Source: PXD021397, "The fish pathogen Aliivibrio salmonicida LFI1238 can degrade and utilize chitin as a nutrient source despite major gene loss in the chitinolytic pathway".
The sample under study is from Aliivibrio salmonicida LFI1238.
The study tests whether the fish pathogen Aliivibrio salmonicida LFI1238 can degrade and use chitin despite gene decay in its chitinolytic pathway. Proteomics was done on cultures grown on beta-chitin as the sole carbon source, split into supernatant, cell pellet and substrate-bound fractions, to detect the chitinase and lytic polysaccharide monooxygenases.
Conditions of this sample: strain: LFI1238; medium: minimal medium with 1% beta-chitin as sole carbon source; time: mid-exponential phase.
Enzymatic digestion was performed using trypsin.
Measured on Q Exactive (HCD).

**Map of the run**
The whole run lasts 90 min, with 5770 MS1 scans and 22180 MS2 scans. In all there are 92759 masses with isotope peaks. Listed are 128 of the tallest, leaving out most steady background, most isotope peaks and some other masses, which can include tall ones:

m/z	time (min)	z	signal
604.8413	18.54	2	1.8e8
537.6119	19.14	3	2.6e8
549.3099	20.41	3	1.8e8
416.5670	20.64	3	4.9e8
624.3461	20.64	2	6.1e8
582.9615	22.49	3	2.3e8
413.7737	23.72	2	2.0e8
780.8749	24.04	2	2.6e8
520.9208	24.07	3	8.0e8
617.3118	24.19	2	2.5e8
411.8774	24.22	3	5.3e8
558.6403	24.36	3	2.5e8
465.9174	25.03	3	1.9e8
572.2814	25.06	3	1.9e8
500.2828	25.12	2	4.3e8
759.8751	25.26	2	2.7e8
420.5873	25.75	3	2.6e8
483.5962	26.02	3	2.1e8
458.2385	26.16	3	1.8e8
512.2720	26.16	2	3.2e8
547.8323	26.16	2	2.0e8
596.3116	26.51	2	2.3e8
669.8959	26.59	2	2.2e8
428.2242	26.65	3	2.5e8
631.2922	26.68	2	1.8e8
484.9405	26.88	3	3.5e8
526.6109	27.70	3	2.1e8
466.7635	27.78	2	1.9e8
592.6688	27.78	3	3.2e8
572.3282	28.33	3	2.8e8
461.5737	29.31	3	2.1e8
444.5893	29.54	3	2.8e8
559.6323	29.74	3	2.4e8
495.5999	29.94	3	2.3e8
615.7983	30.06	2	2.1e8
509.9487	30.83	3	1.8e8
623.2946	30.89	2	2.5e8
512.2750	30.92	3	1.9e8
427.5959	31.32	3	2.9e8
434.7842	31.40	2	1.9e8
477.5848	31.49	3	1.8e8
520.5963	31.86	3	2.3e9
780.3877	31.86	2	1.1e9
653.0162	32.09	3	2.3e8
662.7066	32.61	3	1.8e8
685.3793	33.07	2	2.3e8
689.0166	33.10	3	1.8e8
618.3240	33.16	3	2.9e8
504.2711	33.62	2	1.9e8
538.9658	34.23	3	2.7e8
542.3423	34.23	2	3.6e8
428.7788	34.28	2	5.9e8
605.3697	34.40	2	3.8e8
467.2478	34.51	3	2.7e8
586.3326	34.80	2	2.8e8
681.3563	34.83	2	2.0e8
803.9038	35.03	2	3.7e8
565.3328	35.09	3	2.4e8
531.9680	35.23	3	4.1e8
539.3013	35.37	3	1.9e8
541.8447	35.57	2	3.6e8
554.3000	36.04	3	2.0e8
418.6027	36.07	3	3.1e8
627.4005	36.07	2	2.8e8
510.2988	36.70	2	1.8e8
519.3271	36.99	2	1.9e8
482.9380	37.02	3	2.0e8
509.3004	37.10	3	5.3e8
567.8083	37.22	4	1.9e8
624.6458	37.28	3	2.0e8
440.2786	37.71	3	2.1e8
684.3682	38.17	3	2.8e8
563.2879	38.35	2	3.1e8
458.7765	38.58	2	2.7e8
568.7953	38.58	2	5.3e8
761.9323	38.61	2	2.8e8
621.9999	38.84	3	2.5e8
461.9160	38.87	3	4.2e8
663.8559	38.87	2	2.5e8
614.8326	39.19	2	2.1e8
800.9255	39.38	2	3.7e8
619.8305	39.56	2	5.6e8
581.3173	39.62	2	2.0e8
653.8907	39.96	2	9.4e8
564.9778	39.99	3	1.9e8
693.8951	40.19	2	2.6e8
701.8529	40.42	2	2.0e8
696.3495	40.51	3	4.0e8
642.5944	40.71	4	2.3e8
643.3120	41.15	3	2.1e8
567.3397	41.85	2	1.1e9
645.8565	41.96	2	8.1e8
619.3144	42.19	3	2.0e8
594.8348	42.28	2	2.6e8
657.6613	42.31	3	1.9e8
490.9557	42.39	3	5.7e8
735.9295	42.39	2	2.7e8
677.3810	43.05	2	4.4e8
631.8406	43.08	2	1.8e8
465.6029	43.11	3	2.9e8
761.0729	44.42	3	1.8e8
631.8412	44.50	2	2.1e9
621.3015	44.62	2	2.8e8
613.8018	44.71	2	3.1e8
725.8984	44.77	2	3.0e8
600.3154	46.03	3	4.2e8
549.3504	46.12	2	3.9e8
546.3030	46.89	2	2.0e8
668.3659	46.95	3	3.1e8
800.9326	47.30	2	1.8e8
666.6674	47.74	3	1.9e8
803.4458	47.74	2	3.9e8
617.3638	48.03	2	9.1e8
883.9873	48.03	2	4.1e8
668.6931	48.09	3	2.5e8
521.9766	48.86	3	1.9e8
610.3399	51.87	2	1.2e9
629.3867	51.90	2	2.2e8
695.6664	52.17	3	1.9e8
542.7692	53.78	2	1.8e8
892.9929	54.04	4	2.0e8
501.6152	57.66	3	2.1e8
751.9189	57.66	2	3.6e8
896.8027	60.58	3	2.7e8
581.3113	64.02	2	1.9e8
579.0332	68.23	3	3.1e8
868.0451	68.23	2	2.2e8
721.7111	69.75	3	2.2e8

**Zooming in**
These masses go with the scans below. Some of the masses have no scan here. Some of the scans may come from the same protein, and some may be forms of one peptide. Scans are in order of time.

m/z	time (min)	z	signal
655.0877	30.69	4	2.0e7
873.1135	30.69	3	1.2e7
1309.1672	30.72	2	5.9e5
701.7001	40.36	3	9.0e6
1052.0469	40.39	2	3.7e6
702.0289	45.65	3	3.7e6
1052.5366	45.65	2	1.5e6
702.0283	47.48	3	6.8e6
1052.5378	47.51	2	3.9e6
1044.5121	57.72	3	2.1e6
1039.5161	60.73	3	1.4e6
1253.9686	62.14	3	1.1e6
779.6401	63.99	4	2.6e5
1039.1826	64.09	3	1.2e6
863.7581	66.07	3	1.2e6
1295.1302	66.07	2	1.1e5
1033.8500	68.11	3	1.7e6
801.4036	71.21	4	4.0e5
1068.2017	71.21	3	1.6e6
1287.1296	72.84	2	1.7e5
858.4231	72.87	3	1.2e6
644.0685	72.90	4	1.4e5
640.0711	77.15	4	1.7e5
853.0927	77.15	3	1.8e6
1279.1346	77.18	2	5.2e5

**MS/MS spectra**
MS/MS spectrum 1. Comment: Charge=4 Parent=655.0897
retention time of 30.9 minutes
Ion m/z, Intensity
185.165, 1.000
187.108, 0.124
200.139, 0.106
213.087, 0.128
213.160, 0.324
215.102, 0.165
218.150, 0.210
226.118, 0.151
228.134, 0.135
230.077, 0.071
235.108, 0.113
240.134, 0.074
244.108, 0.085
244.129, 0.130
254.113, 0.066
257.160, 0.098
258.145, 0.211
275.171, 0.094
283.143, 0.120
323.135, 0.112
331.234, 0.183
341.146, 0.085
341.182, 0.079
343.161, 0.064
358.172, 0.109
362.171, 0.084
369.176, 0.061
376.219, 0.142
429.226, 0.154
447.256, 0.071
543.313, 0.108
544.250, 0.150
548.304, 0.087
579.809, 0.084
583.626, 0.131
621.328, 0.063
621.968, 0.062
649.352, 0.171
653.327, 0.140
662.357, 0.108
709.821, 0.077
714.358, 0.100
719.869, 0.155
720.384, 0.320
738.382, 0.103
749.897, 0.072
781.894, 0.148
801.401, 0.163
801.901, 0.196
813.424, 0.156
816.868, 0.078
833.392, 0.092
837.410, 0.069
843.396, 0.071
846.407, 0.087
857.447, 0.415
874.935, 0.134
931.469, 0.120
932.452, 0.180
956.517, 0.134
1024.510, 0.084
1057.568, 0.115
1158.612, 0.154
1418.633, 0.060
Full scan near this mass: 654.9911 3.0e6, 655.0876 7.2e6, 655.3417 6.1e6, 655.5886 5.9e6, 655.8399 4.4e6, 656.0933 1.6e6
Peptide matches:
#1 VLNDKWGIESGLM(ox)TTVHATTATQK | 0.99
Protein: Glyceraldehyde-3-phosphate dehydrogenase (gap, B6ENP0)
Peak assignments:
185.165,a2
200.139,int LN-CO
213.160,b2
228.134,int LN
230.077,int ND
244.108,int WG
244.129,int DK
257.160,y2-H2O
258.145,y2-NH3
275.171,y2
343.161,int LND
358.172,int NDK
376.219,y3
429.226,y8 2+
447.256,y4
544.250,int NDKW
548.304,y5
579.809,y11 2+
621.328,y12-CH4SO 2+
649.352,y6
653.327,y12 2+
720.384,y7
738.382,y14 2+
749.897,y15-CH4SO 2+
781.894,y15 2+
813.424,b7
837.410,y16-H2O 2+
857.447,y8
931.469,y18 2+
956.517,y9
1024.510,y19 2+
1057.568,y10
1158.612,y11

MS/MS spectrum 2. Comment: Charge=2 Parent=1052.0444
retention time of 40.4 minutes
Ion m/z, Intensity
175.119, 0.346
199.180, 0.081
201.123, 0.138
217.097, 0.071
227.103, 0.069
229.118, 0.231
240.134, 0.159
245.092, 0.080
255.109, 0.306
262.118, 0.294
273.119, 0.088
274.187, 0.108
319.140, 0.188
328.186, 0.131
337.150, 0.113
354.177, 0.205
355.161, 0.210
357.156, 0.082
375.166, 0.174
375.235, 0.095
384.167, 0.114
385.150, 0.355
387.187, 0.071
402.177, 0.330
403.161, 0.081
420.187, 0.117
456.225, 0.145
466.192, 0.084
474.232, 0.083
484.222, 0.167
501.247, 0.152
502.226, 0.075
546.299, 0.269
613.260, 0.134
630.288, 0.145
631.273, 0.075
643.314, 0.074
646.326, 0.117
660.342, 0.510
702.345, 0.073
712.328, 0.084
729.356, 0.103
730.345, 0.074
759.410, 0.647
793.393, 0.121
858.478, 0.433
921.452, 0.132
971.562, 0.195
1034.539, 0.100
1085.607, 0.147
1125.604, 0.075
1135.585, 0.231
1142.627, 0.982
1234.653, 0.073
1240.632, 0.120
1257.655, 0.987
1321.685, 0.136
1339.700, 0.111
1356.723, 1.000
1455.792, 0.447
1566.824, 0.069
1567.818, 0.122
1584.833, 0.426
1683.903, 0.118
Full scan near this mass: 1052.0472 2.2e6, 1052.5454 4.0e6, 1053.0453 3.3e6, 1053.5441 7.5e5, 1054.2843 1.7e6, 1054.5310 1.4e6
Peptide matches:
#1 FNGTVEVVDGNLVVNGNTVR | 0.99
Protein: Glyceraldehyde-3-phosphate dehydrogenase (gap, B6ENP0)
Peak assignments:
175.119,y1
201.123,int TV
229.118,int VE
245.092,b2-NH3
255.109,int NGT-H2O
262.118,b2
273.119,int NGT
274.187,y2
319.140,b3
328.186,int VEV
375.235,y3
387.187,int GTVE
402.177,b4-H2O
403.161,b4-NH3
420.187,b4
501.247,b5-H2O
502.226,b5-NH3
546.299,y5
630.288,b6-H2O
631.273,b6-NH3
643.314,y6-NH3
660.342,y6
729.356,b7-H2O
730.345,b7-NH3
759.410,y7
858.478,y8
971.562,y9
1085.607,y10
1125.604,y11-NH3
1142.627,y11
1240.632,y12-NH3
1257.655,y12
1339.700,y13-NH3
1356.723,y13
1455.792,y14
1566.824,y15-H2O
1567.818,y15-NH3
1584.833,y15
1683.903,y16

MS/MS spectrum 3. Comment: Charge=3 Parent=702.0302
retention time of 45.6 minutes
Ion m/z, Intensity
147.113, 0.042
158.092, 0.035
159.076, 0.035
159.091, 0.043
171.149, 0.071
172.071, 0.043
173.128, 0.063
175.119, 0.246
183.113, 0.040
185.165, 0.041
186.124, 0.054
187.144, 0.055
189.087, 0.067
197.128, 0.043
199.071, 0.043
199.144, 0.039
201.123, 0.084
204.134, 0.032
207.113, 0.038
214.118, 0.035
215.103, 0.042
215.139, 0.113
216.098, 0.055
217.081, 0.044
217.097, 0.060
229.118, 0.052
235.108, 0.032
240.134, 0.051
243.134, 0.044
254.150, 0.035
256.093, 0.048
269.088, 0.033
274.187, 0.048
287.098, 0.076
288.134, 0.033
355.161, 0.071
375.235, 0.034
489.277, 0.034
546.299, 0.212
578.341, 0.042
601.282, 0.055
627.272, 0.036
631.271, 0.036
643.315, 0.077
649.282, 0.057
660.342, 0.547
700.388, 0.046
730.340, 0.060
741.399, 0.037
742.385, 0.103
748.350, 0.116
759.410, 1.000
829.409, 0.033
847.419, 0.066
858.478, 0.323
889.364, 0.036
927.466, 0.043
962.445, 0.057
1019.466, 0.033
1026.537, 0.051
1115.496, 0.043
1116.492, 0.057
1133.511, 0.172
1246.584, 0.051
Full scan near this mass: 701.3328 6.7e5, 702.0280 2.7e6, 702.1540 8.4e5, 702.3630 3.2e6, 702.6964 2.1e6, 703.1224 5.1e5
Against scan 2, the neutral mass is about 0.99 Da heavier. The peaks in common include that scan's y1, y2, y3, y5, y6, y7 and y8.
Peptide matches:
#1 FN(deam)GTVEVVDGNLVVNGNTVR | 0.95
Protein: Glyceraldehyde-3-phosphate dehydrogenase (gap, B6ENP0)
Peak assignments:
158.092,y1-NH3
159.076,int GT
171.149,int VV-CO
172.071,int GN
173.128,int TV-CO
175.119,y1
183.113,int TV-H2O
186.124,int VN-CO
199.144,int VV
201.123,int TV
214.118,int VN
215.103,int VD
216.098,int NT
229.118,int VE
235.108,a2
274.187,y2
287.098,int DGN
375.235,y3
489.277,y4
546.299,y5
631.271,b6-H2O
643.315,y6-NH3
649.282,b6
660.342,y6
730.340,b7-H2O
741.399,y7-H2O
742.385,y7-NH3
748.350,b7
759.410,y7
829.409,b8-H2O
847.419,b8
858.478,y8
962.445,b9
1019.466,b10
1115.496,b11-H2O
1116.492,b11-NH3
1133.511,b11
1246.584,b12

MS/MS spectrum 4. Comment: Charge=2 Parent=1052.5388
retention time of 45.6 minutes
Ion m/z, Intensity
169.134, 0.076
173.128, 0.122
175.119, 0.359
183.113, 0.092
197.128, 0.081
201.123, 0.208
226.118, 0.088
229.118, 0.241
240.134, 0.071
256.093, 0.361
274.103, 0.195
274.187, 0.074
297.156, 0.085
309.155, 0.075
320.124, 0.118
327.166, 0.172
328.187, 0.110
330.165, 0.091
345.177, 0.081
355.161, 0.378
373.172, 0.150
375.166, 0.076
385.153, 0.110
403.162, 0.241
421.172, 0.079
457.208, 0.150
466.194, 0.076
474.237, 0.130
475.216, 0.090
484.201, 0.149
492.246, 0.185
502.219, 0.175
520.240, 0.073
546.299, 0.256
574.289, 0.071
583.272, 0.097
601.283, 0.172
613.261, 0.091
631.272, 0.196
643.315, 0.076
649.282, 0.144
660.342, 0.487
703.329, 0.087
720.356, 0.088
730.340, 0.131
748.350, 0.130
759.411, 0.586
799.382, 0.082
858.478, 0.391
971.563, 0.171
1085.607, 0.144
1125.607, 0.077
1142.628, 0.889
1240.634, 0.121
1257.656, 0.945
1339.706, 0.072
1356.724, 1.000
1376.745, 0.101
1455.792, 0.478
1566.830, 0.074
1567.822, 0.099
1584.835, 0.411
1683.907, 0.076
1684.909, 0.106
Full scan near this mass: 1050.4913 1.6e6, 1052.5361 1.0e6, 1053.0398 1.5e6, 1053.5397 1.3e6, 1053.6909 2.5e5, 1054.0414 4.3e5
Same neutral mass as scan 3, in a different charge state and at about the same time. Shared peaks include scan 3's b6, b7, y1, y2, y5, y6, y7 and y8.
Peptide matches:
#1 FN(deam)GTVEVVDGNLVVNGNTVR | 0.98
Protein: Glyceraldehyde-3-phosphate dehydrogenase (gap, B6ENP0)
Peak assignments:
173.128,int TV-CO
175.119,y1
183.113,int TV-H2O
201.123,int TV
229.118,int VE
256.093,int N(deam)GT-H2O
274.103,int N(deam)GT
274.187,y2
320.124,b3
328.187,int VEV
330.165,int TVE
373.172,int N(deam)GTV
403.162,b4-H2O
421.172,b4
492.246,a5
520.240,b5
546.299,y5
631.272,b6-H2O
643.315,y6-NH3
649.282,b6
660.342,y6
720.356,a7
730.340,b7-H2O
748.350,b7
759.411,y7
858.478,y8
971.563,y9
1085.607,y10
1125.607,y11-NH3
1142.628,y11
1240.634,y12-NH3
1257.656,y12
1339.706,y13-NH3
1356.724,y13
1455.792,y14
1566.830,y15-H2O
1567.822,y15-H2O iso1
1584.835,y15
1683.907,y16
1684.909,y16 iso1

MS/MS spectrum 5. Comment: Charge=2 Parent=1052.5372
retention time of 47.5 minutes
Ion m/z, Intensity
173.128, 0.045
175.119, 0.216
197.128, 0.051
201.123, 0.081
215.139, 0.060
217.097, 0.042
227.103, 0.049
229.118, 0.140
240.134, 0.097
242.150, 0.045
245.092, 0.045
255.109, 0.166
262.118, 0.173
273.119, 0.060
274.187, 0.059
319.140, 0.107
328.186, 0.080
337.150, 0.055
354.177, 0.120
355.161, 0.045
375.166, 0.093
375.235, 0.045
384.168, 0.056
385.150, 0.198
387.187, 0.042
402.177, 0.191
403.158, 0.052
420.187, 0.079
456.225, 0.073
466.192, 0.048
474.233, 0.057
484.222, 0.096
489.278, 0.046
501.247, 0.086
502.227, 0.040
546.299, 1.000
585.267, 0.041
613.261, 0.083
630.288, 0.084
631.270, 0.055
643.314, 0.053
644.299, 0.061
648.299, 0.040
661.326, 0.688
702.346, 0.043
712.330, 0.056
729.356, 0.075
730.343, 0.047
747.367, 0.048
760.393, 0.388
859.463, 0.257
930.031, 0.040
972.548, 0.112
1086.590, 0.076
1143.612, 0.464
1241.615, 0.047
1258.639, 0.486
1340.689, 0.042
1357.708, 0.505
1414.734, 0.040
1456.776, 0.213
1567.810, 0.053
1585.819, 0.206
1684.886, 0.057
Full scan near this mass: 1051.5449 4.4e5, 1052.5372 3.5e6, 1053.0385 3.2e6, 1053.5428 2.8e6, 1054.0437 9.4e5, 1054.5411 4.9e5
The same precursor as scan 4, but 2 min later. A modification may sit on another residue here, which would move the fragments between the two sites. The peaks in common include scan 4's y1, y2 and y5.
Peptide matches:
#1 FNGTVEVVDGNLVVN(deam)GNTVR | 0.99
Protein: Glyceraldehyde-3-phosphate dehydrogenase (gap, B6ENP0)
Peak assignments:
173.128,int TV-CO
175.119,y1
201.123,int TV
229.118,int VE
245.092,b2-NH3
255.109,int NGT-H2O
262.118,b2
273.119,int NGT
274.187,y2
319.140,b3
328.186,int VEV
375.235,y3
387.187,int GTVE
402.177,b4-H2O
403.158,b4-NH3
420.187,b4
489.278,y4
501.247,b5-H2O
502.227,b5-NH3
546.299,y5
630.288,b6-H2O
631.270,b6-NH3
643.314,y6-H2O
644.299,y6-NH3
648.299,b6
661.326,y6
729.356,b7-H2O
730.343,b7-NH3
747.367,b7
760.393,y7
859.463,y8
972.548,y9
1086.590,y10
1143.612,y11
1241.615,y12-NH3
1258.639,y12
1340.689,y13-NH3
1357.708,y13
1456.776,y14
1567.810,y15-H2O
1585.819,y15
1684.886,y16

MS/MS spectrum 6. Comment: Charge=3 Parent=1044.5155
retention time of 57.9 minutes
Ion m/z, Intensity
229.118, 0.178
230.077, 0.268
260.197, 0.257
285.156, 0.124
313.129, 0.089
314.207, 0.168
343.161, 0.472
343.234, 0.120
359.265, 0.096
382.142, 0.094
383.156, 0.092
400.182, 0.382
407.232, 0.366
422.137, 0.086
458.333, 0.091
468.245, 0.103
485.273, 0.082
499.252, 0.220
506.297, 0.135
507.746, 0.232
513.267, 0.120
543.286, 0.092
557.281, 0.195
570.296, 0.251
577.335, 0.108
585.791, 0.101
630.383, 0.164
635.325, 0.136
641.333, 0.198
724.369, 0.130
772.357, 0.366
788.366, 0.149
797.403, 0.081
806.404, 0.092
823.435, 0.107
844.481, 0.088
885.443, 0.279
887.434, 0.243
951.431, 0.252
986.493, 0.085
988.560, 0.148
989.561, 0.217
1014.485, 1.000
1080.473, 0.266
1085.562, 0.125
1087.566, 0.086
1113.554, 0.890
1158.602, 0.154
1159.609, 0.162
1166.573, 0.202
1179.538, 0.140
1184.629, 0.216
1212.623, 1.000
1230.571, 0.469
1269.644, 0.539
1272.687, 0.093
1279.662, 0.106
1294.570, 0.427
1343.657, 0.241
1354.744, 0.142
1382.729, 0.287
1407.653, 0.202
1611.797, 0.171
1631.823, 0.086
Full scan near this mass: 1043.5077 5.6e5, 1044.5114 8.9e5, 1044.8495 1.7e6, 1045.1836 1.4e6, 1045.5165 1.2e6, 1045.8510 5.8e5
Peptide matches:
#1 ASVERNDIEVVGINDLIDVEYM(ox)AYM(ox)LK | 0.99
Protein: Glyceraldehyde-3-phosphate dehydrogenase (gap, B6ENP0)
Peak assignments:
229.118,int VE
230.077,int ND
260.197,y2
285.156,int GIN
343.161,int NDI
343.234,y3-CH4SO
382.142,int YM(ox)A
400.182,int GIND
407.232,y3
506.297,y4-CH4SO
507.746,b9 2+
543.286,b5
557.281,b10 2+
570.296,y4
577.335,y5-CH4SO
635.325,b12 2+
641.333,y5
724.369,y6-CH4SO
772.357,b7
788.366,y6
797.403,b15-H2O 2+
806.404,b15 2+
885.443,b8
887.434,y7-CH4SO
951.431,y7
986.493,a9
1014.485,b9
1080.473,y8
1085.562,a10
1113.554,b10
1179.538,y9
1184.629,a11
1212.623,b11
1230.571,y10-CH4SO
1269.644,b12
1294.570,y10
1343.657,y11-CH4SO
1382.729,b13
1407.653,y11
1611.797,b15

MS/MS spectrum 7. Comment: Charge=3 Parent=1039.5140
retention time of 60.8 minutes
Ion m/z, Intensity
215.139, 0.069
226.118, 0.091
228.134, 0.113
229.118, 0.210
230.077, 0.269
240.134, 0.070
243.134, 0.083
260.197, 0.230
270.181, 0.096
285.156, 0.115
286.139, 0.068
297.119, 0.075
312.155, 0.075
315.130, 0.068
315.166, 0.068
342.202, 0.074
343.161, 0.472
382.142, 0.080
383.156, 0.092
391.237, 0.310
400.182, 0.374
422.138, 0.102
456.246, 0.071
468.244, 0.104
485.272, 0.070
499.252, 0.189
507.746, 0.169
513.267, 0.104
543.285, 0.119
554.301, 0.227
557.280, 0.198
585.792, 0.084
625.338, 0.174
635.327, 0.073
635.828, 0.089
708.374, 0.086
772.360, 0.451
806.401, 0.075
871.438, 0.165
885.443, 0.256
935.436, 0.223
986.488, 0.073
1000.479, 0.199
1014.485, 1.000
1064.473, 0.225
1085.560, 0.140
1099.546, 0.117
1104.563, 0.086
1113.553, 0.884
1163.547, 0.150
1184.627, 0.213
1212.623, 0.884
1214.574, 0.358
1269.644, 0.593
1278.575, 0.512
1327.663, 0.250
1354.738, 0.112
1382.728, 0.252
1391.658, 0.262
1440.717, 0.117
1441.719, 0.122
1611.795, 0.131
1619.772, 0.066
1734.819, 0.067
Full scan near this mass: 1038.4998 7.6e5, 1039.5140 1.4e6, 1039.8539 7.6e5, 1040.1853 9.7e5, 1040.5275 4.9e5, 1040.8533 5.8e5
Peptide matches:
#1 ASVERNDIEVVGINDLIDVEYM(ox)AYMLK as its M+1 isotope | 0.98
Protein: Glyceraldehyde-3-phosphate dehydrogenase (gap, B6ENP0)
Peak assignments:
215.139,int IE-CO
228.134,int IN
229.118,int VE
230.077,int ND
240.134,b3-H2O
243.134,int IE
260.197,y2
270.181,int VGI
285.156,int GIN
342.202,int IEV
343.161,int NDI
382.142,int YM(ox)A
391.237,y3
400.182,int GIND
456.246,int INDL
507.746,b9 2+
543.285,b5
554.301,y4
557.280,b10 2+
625.338,y5
635.327,b12 2+
635.828,b12 2+ iso1
708.374,y6-CH4SO
772.360,b7
806.401,b15 2+
871.438,y7-CH4SO
885.443,b8
935.436,y7
986.488,a9
1000.479,y8-CH4SO
1014.485,b9
1064.473,y8
1085.560,a10
1099.546,y9-CH4SO
1113.553,b10
1163.547,y9
1184.627,a11
1212.623,b11
1214.574,y10-CH4SO
1269.644,b12
1278.575,y10
1327.663,y11-CH4SO
1354.738,a13
1382.728,b13
1391.658,y11
1611.795,b15
1619.772,y13

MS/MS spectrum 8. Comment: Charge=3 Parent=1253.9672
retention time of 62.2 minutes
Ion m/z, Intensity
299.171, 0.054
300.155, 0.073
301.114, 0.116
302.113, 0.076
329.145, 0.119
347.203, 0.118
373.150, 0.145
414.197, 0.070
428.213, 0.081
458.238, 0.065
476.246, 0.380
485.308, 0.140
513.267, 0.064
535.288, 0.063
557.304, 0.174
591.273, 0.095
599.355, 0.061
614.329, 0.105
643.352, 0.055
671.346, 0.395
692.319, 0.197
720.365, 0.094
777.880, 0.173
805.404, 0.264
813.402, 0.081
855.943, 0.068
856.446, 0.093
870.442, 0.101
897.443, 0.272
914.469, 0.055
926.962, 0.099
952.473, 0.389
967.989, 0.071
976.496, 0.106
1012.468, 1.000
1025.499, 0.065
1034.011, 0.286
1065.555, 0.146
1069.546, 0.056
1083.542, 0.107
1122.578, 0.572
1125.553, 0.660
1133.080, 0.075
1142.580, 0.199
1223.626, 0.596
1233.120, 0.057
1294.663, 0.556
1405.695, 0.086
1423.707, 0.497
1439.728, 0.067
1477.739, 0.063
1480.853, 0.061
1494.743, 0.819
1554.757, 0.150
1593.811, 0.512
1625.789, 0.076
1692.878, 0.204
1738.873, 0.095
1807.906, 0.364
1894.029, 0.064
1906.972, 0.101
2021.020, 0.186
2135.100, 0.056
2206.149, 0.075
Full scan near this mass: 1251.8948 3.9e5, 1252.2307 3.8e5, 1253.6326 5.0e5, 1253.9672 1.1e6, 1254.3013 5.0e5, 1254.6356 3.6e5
Peptide matches:
#1 VTAERNPEDLKWDAINVDVVAEATGLFLTDETAR as its M+1 isotope | 0.99
Protein: Glyceraldehyde-3-phosphate dehydrogenase (gap, B6ENP0)
Peak assignments:
299.171,int AIN
300.155,int DAI
302.113,int WD
329.145,int NVD
347.203,y3
373.150,int WDA
414.197,int DAIN
428.213,int NVDV
458.238,y4-H2O
476.246,y4
557.304,b5
591.273,y5
643.352,a6
671.346,b6
692.319,y6
720.365,b12 2+
777.880,b13 2+
805.404,y7
813.402,b14 2+
897.443,b8
926.962,b16 2+
952.473,y8
967.989,b17-NH3 2+
976.496,b17 2+
1012.468,b9
1025.499,b18-NH3 2+
1034.011,b18 2+
1065.555,y9
1083.542,b19 2+
1122.578,y10
1125.553,b10
1133.080,b20 2+
1223.626,y11
1233.120,b22 2+
1294.663,y12
1405.695,y13-H2O
1423.707,y13
1439.728,b12
1477.739,b27 2+
1494.743,y14
1554.757,b13
1593.811,y15
1625.789,b14
1692.878,y16
1738.873,b15
1807.906,y17
1906.972,y18
2021.020,y19

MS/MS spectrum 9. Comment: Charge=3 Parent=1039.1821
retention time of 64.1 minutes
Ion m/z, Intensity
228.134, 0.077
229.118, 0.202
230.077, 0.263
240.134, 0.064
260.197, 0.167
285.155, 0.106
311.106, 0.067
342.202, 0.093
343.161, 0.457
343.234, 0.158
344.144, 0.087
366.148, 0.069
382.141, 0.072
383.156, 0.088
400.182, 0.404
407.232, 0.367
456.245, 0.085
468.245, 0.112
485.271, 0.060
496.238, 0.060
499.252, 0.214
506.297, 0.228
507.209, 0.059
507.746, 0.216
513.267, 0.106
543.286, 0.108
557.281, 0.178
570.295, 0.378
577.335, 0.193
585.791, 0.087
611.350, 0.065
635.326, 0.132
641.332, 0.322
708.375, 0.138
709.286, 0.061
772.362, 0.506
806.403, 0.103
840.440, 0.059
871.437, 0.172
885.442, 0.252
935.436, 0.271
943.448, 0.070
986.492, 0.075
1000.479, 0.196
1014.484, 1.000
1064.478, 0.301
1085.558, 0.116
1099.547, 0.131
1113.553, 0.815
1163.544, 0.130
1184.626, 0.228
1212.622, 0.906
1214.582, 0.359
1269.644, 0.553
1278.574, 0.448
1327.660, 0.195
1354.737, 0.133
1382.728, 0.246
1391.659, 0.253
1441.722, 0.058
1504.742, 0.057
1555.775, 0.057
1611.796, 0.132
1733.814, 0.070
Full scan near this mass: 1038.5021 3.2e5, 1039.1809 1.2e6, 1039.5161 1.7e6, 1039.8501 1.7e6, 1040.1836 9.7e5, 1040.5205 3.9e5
Compared with scan 6, the neutral mass is about 16.00 Da lighter. The peaks in common include that scan's b12 2+, b13, b15, b15 2+, y2, y3, y4 and y5. Shifted by that mass: that scan's y7 to 935.436, y8 to 1064.478, y9 to 1163.544, y10 to 1278.574, y11 to 1391.659.
Peptide matches:
#1 ASVERNDIEVVGINDLIDVEYMAYM(ox)LK | 0.99
Protein: Glyceraldehyde-3-phosphate dehydrogenase (gap, B6ENP0)
Peak assignments:
228.134,int IN
229.118,int VE
230.077,int ND
240.134,b3-H2O
260.197,y2
285.155,int GIN
311.106,int YM(ox)
342.202,int IEV
343.161,int NDI
343.234,y3-CH4SO
344.144,int DVE
366.148,int YMA
382.141,int AYM(ox)
400.182,int GIND
407.232,y3
456.245,int INDL
506.297,y4-CH4SO
507.209,int DVEY
507.746,b9 2+
543.286,b5
557.281,b10 2+
570.295,y4
577.335,y5-CH4SO
635.326,b12 2+
641.332,y5
708.375,y6-CH4SO
772.362,b7
806.403,b15 2+
871.437,y7-CH4SO
885.442,b8
935.436,y7
943.448,y16-H2O 2+
986.492,a9
1000.479,y8-CH4SO
1014.484,b9
1064.478,y8
1085.558,a10
1099.547,y9-CH4SO
1113.553,b10
1163.544,y9
1184.626,a11
1212.622,b11
1214.582,y10-CH4SO
1269.644,b12
1278.574,y10
1327.660,y11-CH4SO
1354.737,a13
1382.728,b13
1391.659,y11
1504.742,y12
1555.775,y13-CH4SO
1611.796,b15
1733.814,y14

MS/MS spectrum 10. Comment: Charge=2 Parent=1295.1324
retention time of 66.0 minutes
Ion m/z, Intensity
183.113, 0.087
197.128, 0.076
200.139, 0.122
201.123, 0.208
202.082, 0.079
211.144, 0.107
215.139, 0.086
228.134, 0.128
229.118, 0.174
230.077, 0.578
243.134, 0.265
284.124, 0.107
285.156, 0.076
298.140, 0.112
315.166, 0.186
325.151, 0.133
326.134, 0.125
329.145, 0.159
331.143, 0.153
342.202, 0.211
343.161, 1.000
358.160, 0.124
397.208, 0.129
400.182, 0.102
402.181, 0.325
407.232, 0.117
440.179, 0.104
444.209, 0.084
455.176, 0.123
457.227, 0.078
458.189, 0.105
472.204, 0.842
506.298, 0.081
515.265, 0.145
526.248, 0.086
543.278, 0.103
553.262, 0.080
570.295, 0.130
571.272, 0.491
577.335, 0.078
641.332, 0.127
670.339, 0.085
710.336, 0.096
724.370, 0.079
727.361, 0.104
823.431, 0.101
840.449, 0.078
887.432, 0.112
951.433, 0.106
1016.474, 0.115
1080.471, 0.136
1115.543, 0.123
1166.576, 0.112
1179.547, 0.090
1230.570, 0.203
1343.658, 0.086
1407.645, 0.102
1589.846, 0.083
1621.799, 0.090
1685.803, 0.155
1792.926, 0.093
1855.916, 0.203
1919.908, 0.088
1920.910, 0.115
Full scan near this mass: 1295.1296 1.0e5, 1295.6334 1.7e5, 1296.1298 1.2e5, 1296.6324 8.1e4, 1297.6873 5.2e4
Relative to scan 9, the neutral mass is about 526.27 Da lighter. The peaks in common include scan 9's y3, y4 and y5.
Peptide matches:
#1 NDIEVVGINDLIDVEYM(ox)AYM(ox)LK | 0.99
Protein: Glyceraldehyde-3-phosphate dehydrogenase (gap, B6ENP0)
Peak assignments:
200.139,int IN-CO
201.123,int DI-CO
202.082,a2
215.139,int IE-CO
228.134,int IN
229.118,int DI
230.077,b2
243.134,int IE
285.156,int GIN
315.166,a3
325.151,b3-H2O
326.134,b3-NH3
342.202,int IEV
343.161,b3
358.160,int DIE
400.182,int GIND
407.232,y3
444.209,a4
455.176,b4-NH3
457.227,int DIEV
472.204,b4
506.298,y4-CH4SO
543.278,a5
553.262,b5-H2O
570.295,y4
571.272,b5
577.335,y5-CH4SO
641.332,y5
670.339,b6
710.336,b7-NH3
724.370,y6-CH4SO
727.361,b7
840.449,b8
887.432,y7-CH4SO
951.433,y7
1016.474,y8-CH4SO
1080.471,y8
1115.543,y19-NH3 2+
1179.547,y9
1230.570,y10-CH4SO
1343.658,y11-CH4SO
1407.645,y11
1621.799,b15-NH3
1685.803,y14-CH4SO
1855.916,y16-CH4SO
1919.908,y16
1920.910,y16 iso1

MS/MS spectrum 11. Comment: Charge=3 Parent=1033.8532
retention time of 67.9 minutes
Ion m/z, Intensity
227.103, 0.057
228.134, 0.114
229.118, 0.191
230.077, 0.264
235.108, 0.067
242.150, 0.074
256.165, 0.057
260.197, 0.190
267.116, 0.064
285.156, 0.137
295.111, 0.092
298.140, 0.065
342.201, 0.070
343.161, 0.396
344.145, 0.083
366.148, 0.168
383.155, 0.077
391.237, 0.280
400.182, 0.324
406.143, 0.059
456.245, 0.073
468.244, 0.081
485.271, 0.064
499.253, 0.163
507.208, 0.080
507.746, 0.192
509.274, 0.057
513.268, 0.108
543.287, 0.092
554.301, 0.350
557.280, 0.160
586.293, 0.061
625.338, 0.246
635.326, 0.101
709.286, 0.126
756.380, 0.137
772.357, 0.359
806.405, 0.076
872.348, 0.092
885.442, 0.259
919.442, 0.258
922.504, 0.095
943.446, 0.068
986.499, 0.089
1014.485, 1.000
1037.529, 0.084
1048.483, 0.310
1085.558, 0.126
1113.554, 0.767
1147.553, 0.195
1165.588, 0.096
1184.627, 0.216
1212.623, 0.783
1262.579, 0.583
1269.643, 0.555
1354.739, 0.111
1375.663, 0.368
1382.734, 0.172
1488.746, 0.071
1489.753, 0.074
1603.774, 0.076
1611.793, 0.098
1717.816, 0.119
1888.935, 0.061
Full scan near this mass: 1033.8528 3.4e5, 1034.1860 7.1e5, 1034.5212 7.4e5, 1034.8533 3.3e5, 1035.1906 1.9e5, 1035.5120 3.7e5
Against scan 9, the neutral mass is about 15.99 Da lighter. Shared peaks include that scan's b10 2+, b11, b12, b12 2+, b13, b15, b15 2+ and y2. Shifted by that mass: that scan's y3 to 391.237, y4 to 554.301, y5 to 625.338, y7 to 919.442, y8 to 1048.483.
Peptide matches:
#1 ASVERNDIEVVGINDLIDVEYMAYMLK | 0.99
Protein: Glyceraldehyde-3-phosphate dehydrogenase (gap, B6ENP0)
Peak assignments:
228.134,int IN
229.118,int VE
230.077,int ND
235.108,int AY
256.165,int VVG
260.197,y2
267.116,int YM-CO
285.156,int GIN
295.111,int YM
342.201,int IEV
343.161,int NDI
344.145,int DVE
366.148,int YMA
391.237,y3
400.182,int GIND
456.245,int INDL
507.208,int DVEY
507.746,b9 2+
543.287,b5
554.301,y4
557.280,b10 2+
625.338,y5
635.326,b12 2+
756.380,y6
772.357,b7
806.405,b15 2+
885.442,b8
919.442,y7
1014.485,b9
1048.483,y8
1085.558,a10
1113.554,b10
1147.553,y9
1184.627,a11
1212.623,b11
1262.579,y10
1269.643,b12
1354.739,a13
1375.663,y11
1382.734,b13
1488.746,y12
1489.753,y12 iso1
1603.774,y13
1611.793,b15
1717.816,y14

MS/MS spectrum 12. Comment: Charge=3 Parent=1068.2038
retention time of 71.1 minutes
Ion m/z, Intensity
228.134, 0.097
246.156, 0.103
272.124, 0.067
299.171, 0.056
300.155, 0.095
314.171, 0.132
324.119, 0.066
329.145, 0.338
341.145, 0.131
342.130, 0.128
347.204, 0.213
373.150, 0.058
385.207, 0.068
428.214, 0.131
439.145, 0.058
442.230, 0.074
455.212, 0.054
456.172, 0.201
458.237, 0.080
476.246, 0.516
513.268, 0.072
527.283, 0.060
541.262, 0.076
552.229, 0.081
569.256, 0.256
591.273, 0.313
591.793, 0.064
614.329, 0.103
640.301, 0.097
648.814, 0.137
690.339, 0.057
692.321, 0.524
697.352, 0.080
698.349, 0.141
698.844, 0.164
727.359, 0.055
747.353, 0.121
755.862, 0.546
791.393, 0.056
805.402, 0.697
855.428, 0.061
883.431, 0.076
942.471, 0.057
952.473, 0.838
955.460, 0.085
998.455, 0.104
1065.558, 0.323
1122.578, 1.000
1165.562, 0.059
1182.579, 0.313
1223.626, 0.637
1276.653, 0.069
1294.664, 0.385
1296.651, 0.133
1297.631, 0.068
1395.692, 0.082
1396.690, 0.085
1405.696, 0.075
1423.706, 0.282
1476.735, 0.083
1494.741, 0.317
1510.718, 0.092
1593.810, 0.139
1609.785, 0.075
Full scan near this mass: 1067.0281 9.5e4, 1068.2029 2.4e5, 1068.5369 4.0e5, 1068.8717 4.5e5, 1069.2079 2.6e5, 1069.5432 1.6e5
Peptide matches:
#1 NPEDLKWDAINVDVVAEATGLFLTDETAR | 0.99
Protein: Glyceraldehyde-3-phosphate dehydrogenase (gap, B6ENP0)
Peak assignments:
228.134,int IN
246.156,y2
272.124,int AEA
299.171,int AIN
300.155,int DAI
314.171,int VDV
324.119,b3-NH3
329.145,int NVD
341.145,b3
342.130,int PED
347.204,y3
373.150,int WDA
385.207,int DVVA
428.214,int NVDV
439.145,b4-NH3
442.230,int INVD
455.212,int PEDL
456.172,b4
458.237,y4-H2O
476.246,y4
541.262,a5
552.229,b5-NH3
569.256,b5
591.273,y5
591.793,b10 2+
640.301,b11-NH3 2+
648.814,b11 2+
692.321,y6
697.352,b6
698.349,b12 2+
747.353,b13-NH3 2+
755.862,b13 2+
805.402,y7
883.431,b7
952.473,y8
998.455,b8
1065.558,y9
1122.578,y10
1165.562,b10-NH3
1182.579,b10
1223.626,y11
1276.653,y12-H2O
1294.664,y12
1395.692,b12
1396.690,b12 iso1
1405.696,y13-H2O
1423.706,y13
1476.735,y14-H2O
1494.741,y14
1510.718,b13
1593.810,y15
1609.785,b14

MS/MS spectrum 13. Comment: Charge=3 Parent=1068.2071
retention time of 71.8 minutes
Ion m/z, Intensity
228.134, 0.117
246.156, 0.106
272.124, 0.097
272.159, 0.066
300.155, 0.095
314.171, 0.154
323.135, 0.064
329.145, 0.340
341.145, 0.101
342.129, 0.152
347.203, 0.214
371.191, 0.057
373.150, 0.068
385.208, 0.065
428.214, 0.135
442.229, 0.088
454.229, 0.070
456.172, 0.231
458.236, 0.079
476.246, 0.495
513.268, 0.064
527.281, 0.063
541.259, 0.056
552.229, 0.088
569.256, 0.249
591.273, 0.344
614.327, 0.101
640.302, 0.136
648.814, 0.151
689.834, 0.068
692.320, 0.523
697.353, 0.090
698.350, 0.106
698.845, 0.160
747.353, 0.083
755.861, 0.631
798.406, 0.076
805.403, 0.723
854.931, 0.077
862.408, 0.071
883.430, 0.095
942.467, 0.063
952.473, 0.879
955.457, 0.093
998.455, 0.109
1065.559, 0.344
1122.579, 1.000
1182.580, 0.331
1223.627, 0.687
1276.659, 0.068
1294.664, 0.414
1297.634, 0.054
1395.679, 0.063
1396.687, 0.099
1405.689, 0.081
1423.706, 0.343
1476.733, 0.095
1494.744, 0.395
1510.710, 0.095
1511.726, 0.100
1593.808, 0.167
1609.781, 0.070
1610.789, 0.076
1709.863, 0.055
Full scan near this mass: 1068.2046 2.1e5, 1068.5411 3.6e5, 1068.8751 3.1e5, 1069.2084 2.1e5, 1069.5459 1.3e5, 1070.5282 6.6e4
The same precursor as scan 12. Recurring here: that scan's y8, y9, y10, y11, y12, y13, y14 and y15.
Peptide matches:
#1 NPEDLKWDAINVDVVAEATGLFLTDETAR | 0.99
Protein: Glyceraldehyde-3-phosphate dehydrogenase (gap, B6ENP0)
Peak assignments:
228.134,int IN
246.156,y2
272.124,int AEA
272.159,int TGL
300.155,int DAI
314.171,int VDV
323.135,b3-H2O
329.145,int NVD
341.145,b3
342.129,int PED
347.203,y3
371.191,int VAEA
373.150,int WDA
385.208,int DVVA
428.214,int NVDV
442.229,int INVD
456.172,b4
458.236,y4-H2O
476.246,y4
541.259,a5
552.229,b5-NH3
569.256,b5
591.273,y5
640.302,b11-NH3 2+
648.814,b11 2+
689.834,b12-NH3 2+
692.320,y6
697.353,b6
698.350,b12 2+
747.353,b13-NH3 2+
755.861,b13 2+
805.403,y7
854.931,b15 2+
883.430,b7
952.473,y8
998.455,b8
1065.559,y9
1122.579,y10
1182.580,b10
1223.627,y11
1276.659,y12-H2O
1294.664,y12
1395.679,b12
1396.687,b12 iso1
1405.689,y13-H2O
1423.706,y13
1476.733,y14-H2O
1494.744,y14
1510.710,b13
1511.726,b13 iso1
1593.808,y15
1609.781,b14
1610.789,b14 iso1

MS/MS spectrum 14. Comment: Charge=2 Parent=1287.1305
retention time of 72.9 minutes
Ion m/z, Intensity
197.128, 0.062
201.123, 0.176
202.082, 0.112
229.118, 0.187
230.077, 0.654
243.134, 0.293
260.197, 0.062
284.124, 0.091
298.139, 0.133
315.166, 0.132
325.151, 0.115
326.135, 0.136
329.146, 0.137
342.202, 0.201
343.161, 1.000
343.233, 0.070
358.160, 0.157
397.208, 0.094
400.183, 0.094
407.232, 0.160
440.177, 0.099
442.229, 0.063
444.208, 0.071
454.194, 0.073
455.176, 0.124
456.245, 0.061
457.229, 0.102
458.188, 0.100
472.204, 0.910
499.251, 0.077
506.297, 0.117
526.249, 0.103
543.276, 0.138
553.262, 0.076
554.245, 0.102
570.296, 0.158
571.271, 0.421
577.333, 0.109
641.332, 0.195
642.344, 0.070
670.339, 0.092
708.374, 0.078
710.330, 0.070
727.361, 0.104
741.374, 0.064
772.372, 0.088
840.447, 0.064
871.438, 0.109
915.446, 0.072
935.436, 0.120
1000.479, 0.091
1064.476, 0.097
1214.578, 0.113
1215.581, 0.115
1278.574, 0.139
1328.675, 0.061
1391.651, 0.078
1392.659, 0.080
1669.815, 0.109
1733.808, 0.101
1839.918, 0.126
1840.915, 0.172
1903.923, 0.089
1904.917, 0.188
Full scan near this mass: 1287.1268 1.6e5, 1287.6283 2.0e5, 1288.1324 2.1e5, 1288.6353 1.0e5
Against scan 10, this peptide measures about 16.00 Da lighter. The peaks in common include that scan's b4, b5, b6, b7, b8, y3, y4 and y5. Moved by the same mass: scan 10's y7 to 935.436, y8 to 1064.476, y11 to 1391.651, y16 to 1903.923.
Peptide matches:
#1 NDIEVVGINDLIDVEYMAYM(ox)LK | 0.99
Protein: Glyceraldehyde-3-phosphate dehydrogenase (gap, B6ENP0)
Peak assignments:
201.123,int DI-CO
202.082,a2
229.118,int DI
230.077,b2
243.134,int IE
260.197,y2
315.166,a3
325.151,b3-H2O
326.135,b3-NH3
342.202,int IEV
343.161,b3
343.233,y3-CH4SO
358.160,int DIE
400.183,int GIND
407.232,y3
444.208,a4
454.194,b4-H2O
455.176,b4-NH3
456.245,int INDL
457.229,int DIEV
472.204,b4
506.297,y4-CH4SO
543.276,a5
553.262,b5-H2O
554.245,b5-NH3
570.296,y4
571.271,b5
577.333,y5-CH4SO
641.332,y5
642.344,a6
670.339,b6
708.374,y6-CH4SO
710.330,b7-NH3
727.361,b7
772.372,y6
840.447,b8
871.438,y7-CH4SO
915.446,y15-NH3 2+
935.436,y7
1000.479,y8-CH4SO
1064.476,y8
1214.578,y10-CH4SO
1215.581,y10-CH4SO iso1
1278.574,y10
1391.651,y11
1392.659,y11 iso1
1669.815,y14-CH4SO
1733.808,y14
1839.918,y16-CH4SO
1840.915,y16-CH4SO iso1
1903.923,y16
1904.917,y16 iso1

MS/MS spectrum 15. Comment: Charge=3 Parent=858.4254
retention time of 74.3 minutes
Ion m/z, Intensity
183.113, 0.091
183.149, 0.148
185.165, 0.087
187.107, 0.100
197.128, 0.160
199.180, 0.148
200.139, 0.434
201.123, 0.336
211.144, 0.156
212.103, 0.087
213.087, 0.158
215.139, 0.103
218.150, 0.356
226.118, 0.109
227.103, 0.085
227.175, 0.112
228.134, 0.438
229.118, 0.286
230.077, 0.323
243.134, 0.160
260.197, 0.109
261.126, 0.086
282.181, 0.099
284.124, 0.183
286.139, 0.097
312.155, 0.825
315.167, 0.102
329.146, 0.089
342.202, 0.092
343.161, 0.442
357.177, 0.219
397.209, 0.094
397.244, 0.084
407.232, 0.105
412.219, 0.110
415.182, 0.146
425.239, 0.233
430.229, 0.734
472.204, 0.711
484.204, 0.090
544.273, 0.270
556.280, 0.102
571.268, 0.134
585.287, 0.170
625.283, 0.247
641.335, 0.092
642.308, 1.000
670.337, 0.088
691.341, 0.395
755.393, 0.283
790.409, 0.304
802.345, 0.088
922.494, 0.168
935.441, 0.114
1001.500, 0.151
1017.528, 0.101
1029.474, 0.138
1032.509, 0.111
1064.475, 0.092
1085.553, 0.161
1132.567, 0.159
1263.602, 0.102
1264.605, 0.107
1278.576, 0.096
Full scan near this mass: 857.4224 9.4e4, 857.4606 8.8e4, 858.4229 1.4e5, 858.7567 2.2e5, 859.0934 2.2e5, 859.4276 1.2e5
The same neutral mass as scan 14, in a different charge state. Shared peaks include scan 14's b5, b6, y2, y3, y5, y7, y8 and y10.
Peptide matches:
#1 NDIEVVGINDLIDVEYMAYM(ox)LK | 0.98
Protein: Glyceraldehyde-3-phosphate dehydrogenase (gap, B6ENP0)
Peak assignments:
230.077,b2
260.197,y2
315.167,a3
343.161,b3
407.232,y3
472.204,b4
571.268,b5
641.335,y5
670.337,b6
935.441,y7
1064.475,y8
1278.576,y10

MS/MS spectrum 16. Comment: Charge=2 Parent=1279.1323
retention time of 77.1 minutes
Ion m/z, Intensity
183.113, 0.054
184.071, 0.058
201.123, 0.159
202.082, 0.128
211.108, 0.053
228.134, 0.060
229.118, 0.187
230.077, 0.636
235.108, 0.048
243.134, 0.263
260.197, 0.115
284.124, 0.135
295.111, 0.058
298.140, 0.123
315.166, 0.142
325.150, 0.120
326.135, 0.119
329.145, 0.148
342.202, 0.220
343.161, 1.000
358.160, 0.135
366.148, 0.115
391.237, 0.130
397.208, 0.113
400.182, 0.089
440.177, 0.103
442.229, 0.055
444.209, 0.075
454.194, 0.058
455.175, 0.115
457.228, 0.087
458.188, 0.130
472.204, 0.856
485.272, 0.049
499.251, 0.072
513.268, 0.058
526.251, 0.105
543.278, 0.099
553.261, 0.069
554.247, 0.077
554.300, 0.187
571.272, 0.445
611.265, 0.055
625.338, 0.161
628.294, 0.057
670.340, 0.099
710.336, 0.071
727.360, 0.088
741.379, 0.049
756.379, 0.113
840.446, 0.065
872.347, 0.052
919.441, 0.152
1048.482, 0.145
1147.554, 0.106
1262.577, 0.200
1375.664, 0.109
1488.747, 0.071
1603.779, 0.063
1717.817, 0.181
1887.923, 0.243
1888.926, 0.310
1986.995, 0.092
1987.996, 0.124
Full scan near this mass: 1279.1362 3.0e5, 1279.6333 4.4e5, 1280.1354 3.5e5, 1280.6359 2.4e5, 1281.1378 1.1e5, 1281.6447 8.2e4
Relative to scan 14, the neutral mass is about 16.00 Da lighter. Shared peaks include scan 14's b2, b3, b4, b5, b6, b7, b8 and y2. Shifted by that mass: that scan's y3 to 391.237, y4 to 554.300, y5 to 625.338, y6 to 756.379, y7 to 919.441.
Peptide matches:
#1 NDIEVVGINDLIDVEYMAYMLK | 0.99
Protein: Glyceraldehyde-3-phosphate dehydrogenase (gap, B6ENP0)
Peak assignments:
201.123,int DI-CO
202.082,a2
228.134,int IN
229.118,int DI
230.077,b2
235.108,int AY
243.134,int IE
260.197,y2
295.111,int YM
315.166,a3
325.150,b3-H2O
326.135,b3-NH3
342.202,int IEV
343.161,b3
358.160,int DIE
366.148,int YMA
391.237,y3
400.182,int GIND
444.209,a4
454.194,b4-H2O
455.175,b4-NH3
457.228,int DIEV
472.204,b4
543.278,a5
553.261,b5-H2O
554.247,b5-NH3
554.300,y4
571.272,b5
625.338,y5
670.340,b6
710.336,b7-NH3
727.360,b7
756.379,y6
840.446,b8
919.441,y7
1048.482,y8
1147.554,y9
1262.577,y10
1375.664,y11
1488.747,y12
1603.779,y13
1717.817,y14
1887.923,y16
1888.926,y16 iso1
1986.995,y17
1987.996,y17 iso1

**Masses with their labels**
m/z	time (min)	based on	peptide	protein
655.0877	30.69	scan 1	VLNDKWGIESGLM(ox)TTVHATTATQK	gap
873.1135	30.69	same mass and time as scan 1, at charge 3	VLNDKWGIESGLM(ox)TTVHATTATQK	gap
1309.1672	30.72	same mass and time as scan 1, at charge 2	VLNDKWGIESGLM(ox)TTVHATTATQK	gap
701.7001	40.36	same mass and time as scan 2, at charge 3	FNGTVEVVDGNLVVNGNTVR	gap
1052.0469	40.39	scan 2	FNGTVEVVDGNLVVNGNTVR	gap
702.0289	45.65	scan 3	FN(deam)GTVEVVDGNLVVNGNTVR	gap
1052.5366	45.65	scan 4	FN(deam)GTVEVVDGNLVVNGNTVR	gap
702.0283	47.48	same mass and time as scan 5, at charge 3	FNGTVEVVDGNLVVN(deam)GNTVR	gap
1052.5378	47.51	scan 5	FNGTVEVVDGNLVVN(deam)GNTVR	gap
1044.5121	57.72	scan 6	ASVERNDIEVVGINDLIDVEYM(ox)AYM(ox)LK	gap
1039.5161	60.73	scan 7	ASVERNDIEVVGINDLIDVEYM(ox)AYMLK as its M+1 isotope	gap
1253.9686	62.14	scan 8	VTAERNPEDLKWDAINVDVVAEATGLFLTDETAR as its M+1 isotope	gap
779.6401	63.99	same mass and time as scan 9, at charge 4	ASVERNDIEVVGINDLIDVEYMAYM(ox)LK	gap
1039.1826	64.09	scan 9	ASVERNDIEVVGINDLIDVEYMAYM(ox)LK	gap
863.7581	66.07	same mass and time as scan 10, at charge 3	NDIEVVGINDLIDVEYM(ox)AYM(ox)LK	gap
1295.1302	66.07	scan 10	NDIEVVGINDLIDVEYM(ox)AYM(ox)LK	gap
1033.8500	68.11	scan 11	ASVERNDIEVVGINDLIDVEYMAYMLK	gap
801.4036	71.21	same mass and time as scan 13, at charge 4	NPEDLKWDAINVDVVAEATGLFLTDETAR	gap
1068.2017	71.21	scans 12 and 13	NPEDLKWDAINVDVVAEATGLFLTDETAR	gap
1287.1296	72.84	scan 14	NDIEVVGINDLIDVEYMAYM(ox)LK	gap
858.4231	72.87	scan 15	NDIEVVGINDLIDVEYMAYM(ox)LK	gap
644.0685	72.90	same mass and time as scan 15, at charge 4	NDIEVVGINDLIDVEYMAYM(ox)LK	gap
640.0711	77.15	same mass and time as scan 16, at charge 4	NDIEVVGINDLIDVEYMAYMLK	gap
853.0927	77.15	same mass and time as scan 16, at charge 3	NDIEVVGINDLIDVEYMAYMLK	gap
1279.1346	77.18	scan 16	NDIEVVGINDLIDVEYMAYMLK	gap

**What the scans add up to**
- Scans 1, 2, 3, 4, 5, 6, 7, 8, 9, 10, 11, 12, 13, 14, 15 and 16: 6 peptides of Glyceraldehyde-3-phosphate dehydrogenase (gap, B6ENP0). These scans cover residues 20-46, 54-107 and 160-183 of its 330 residues.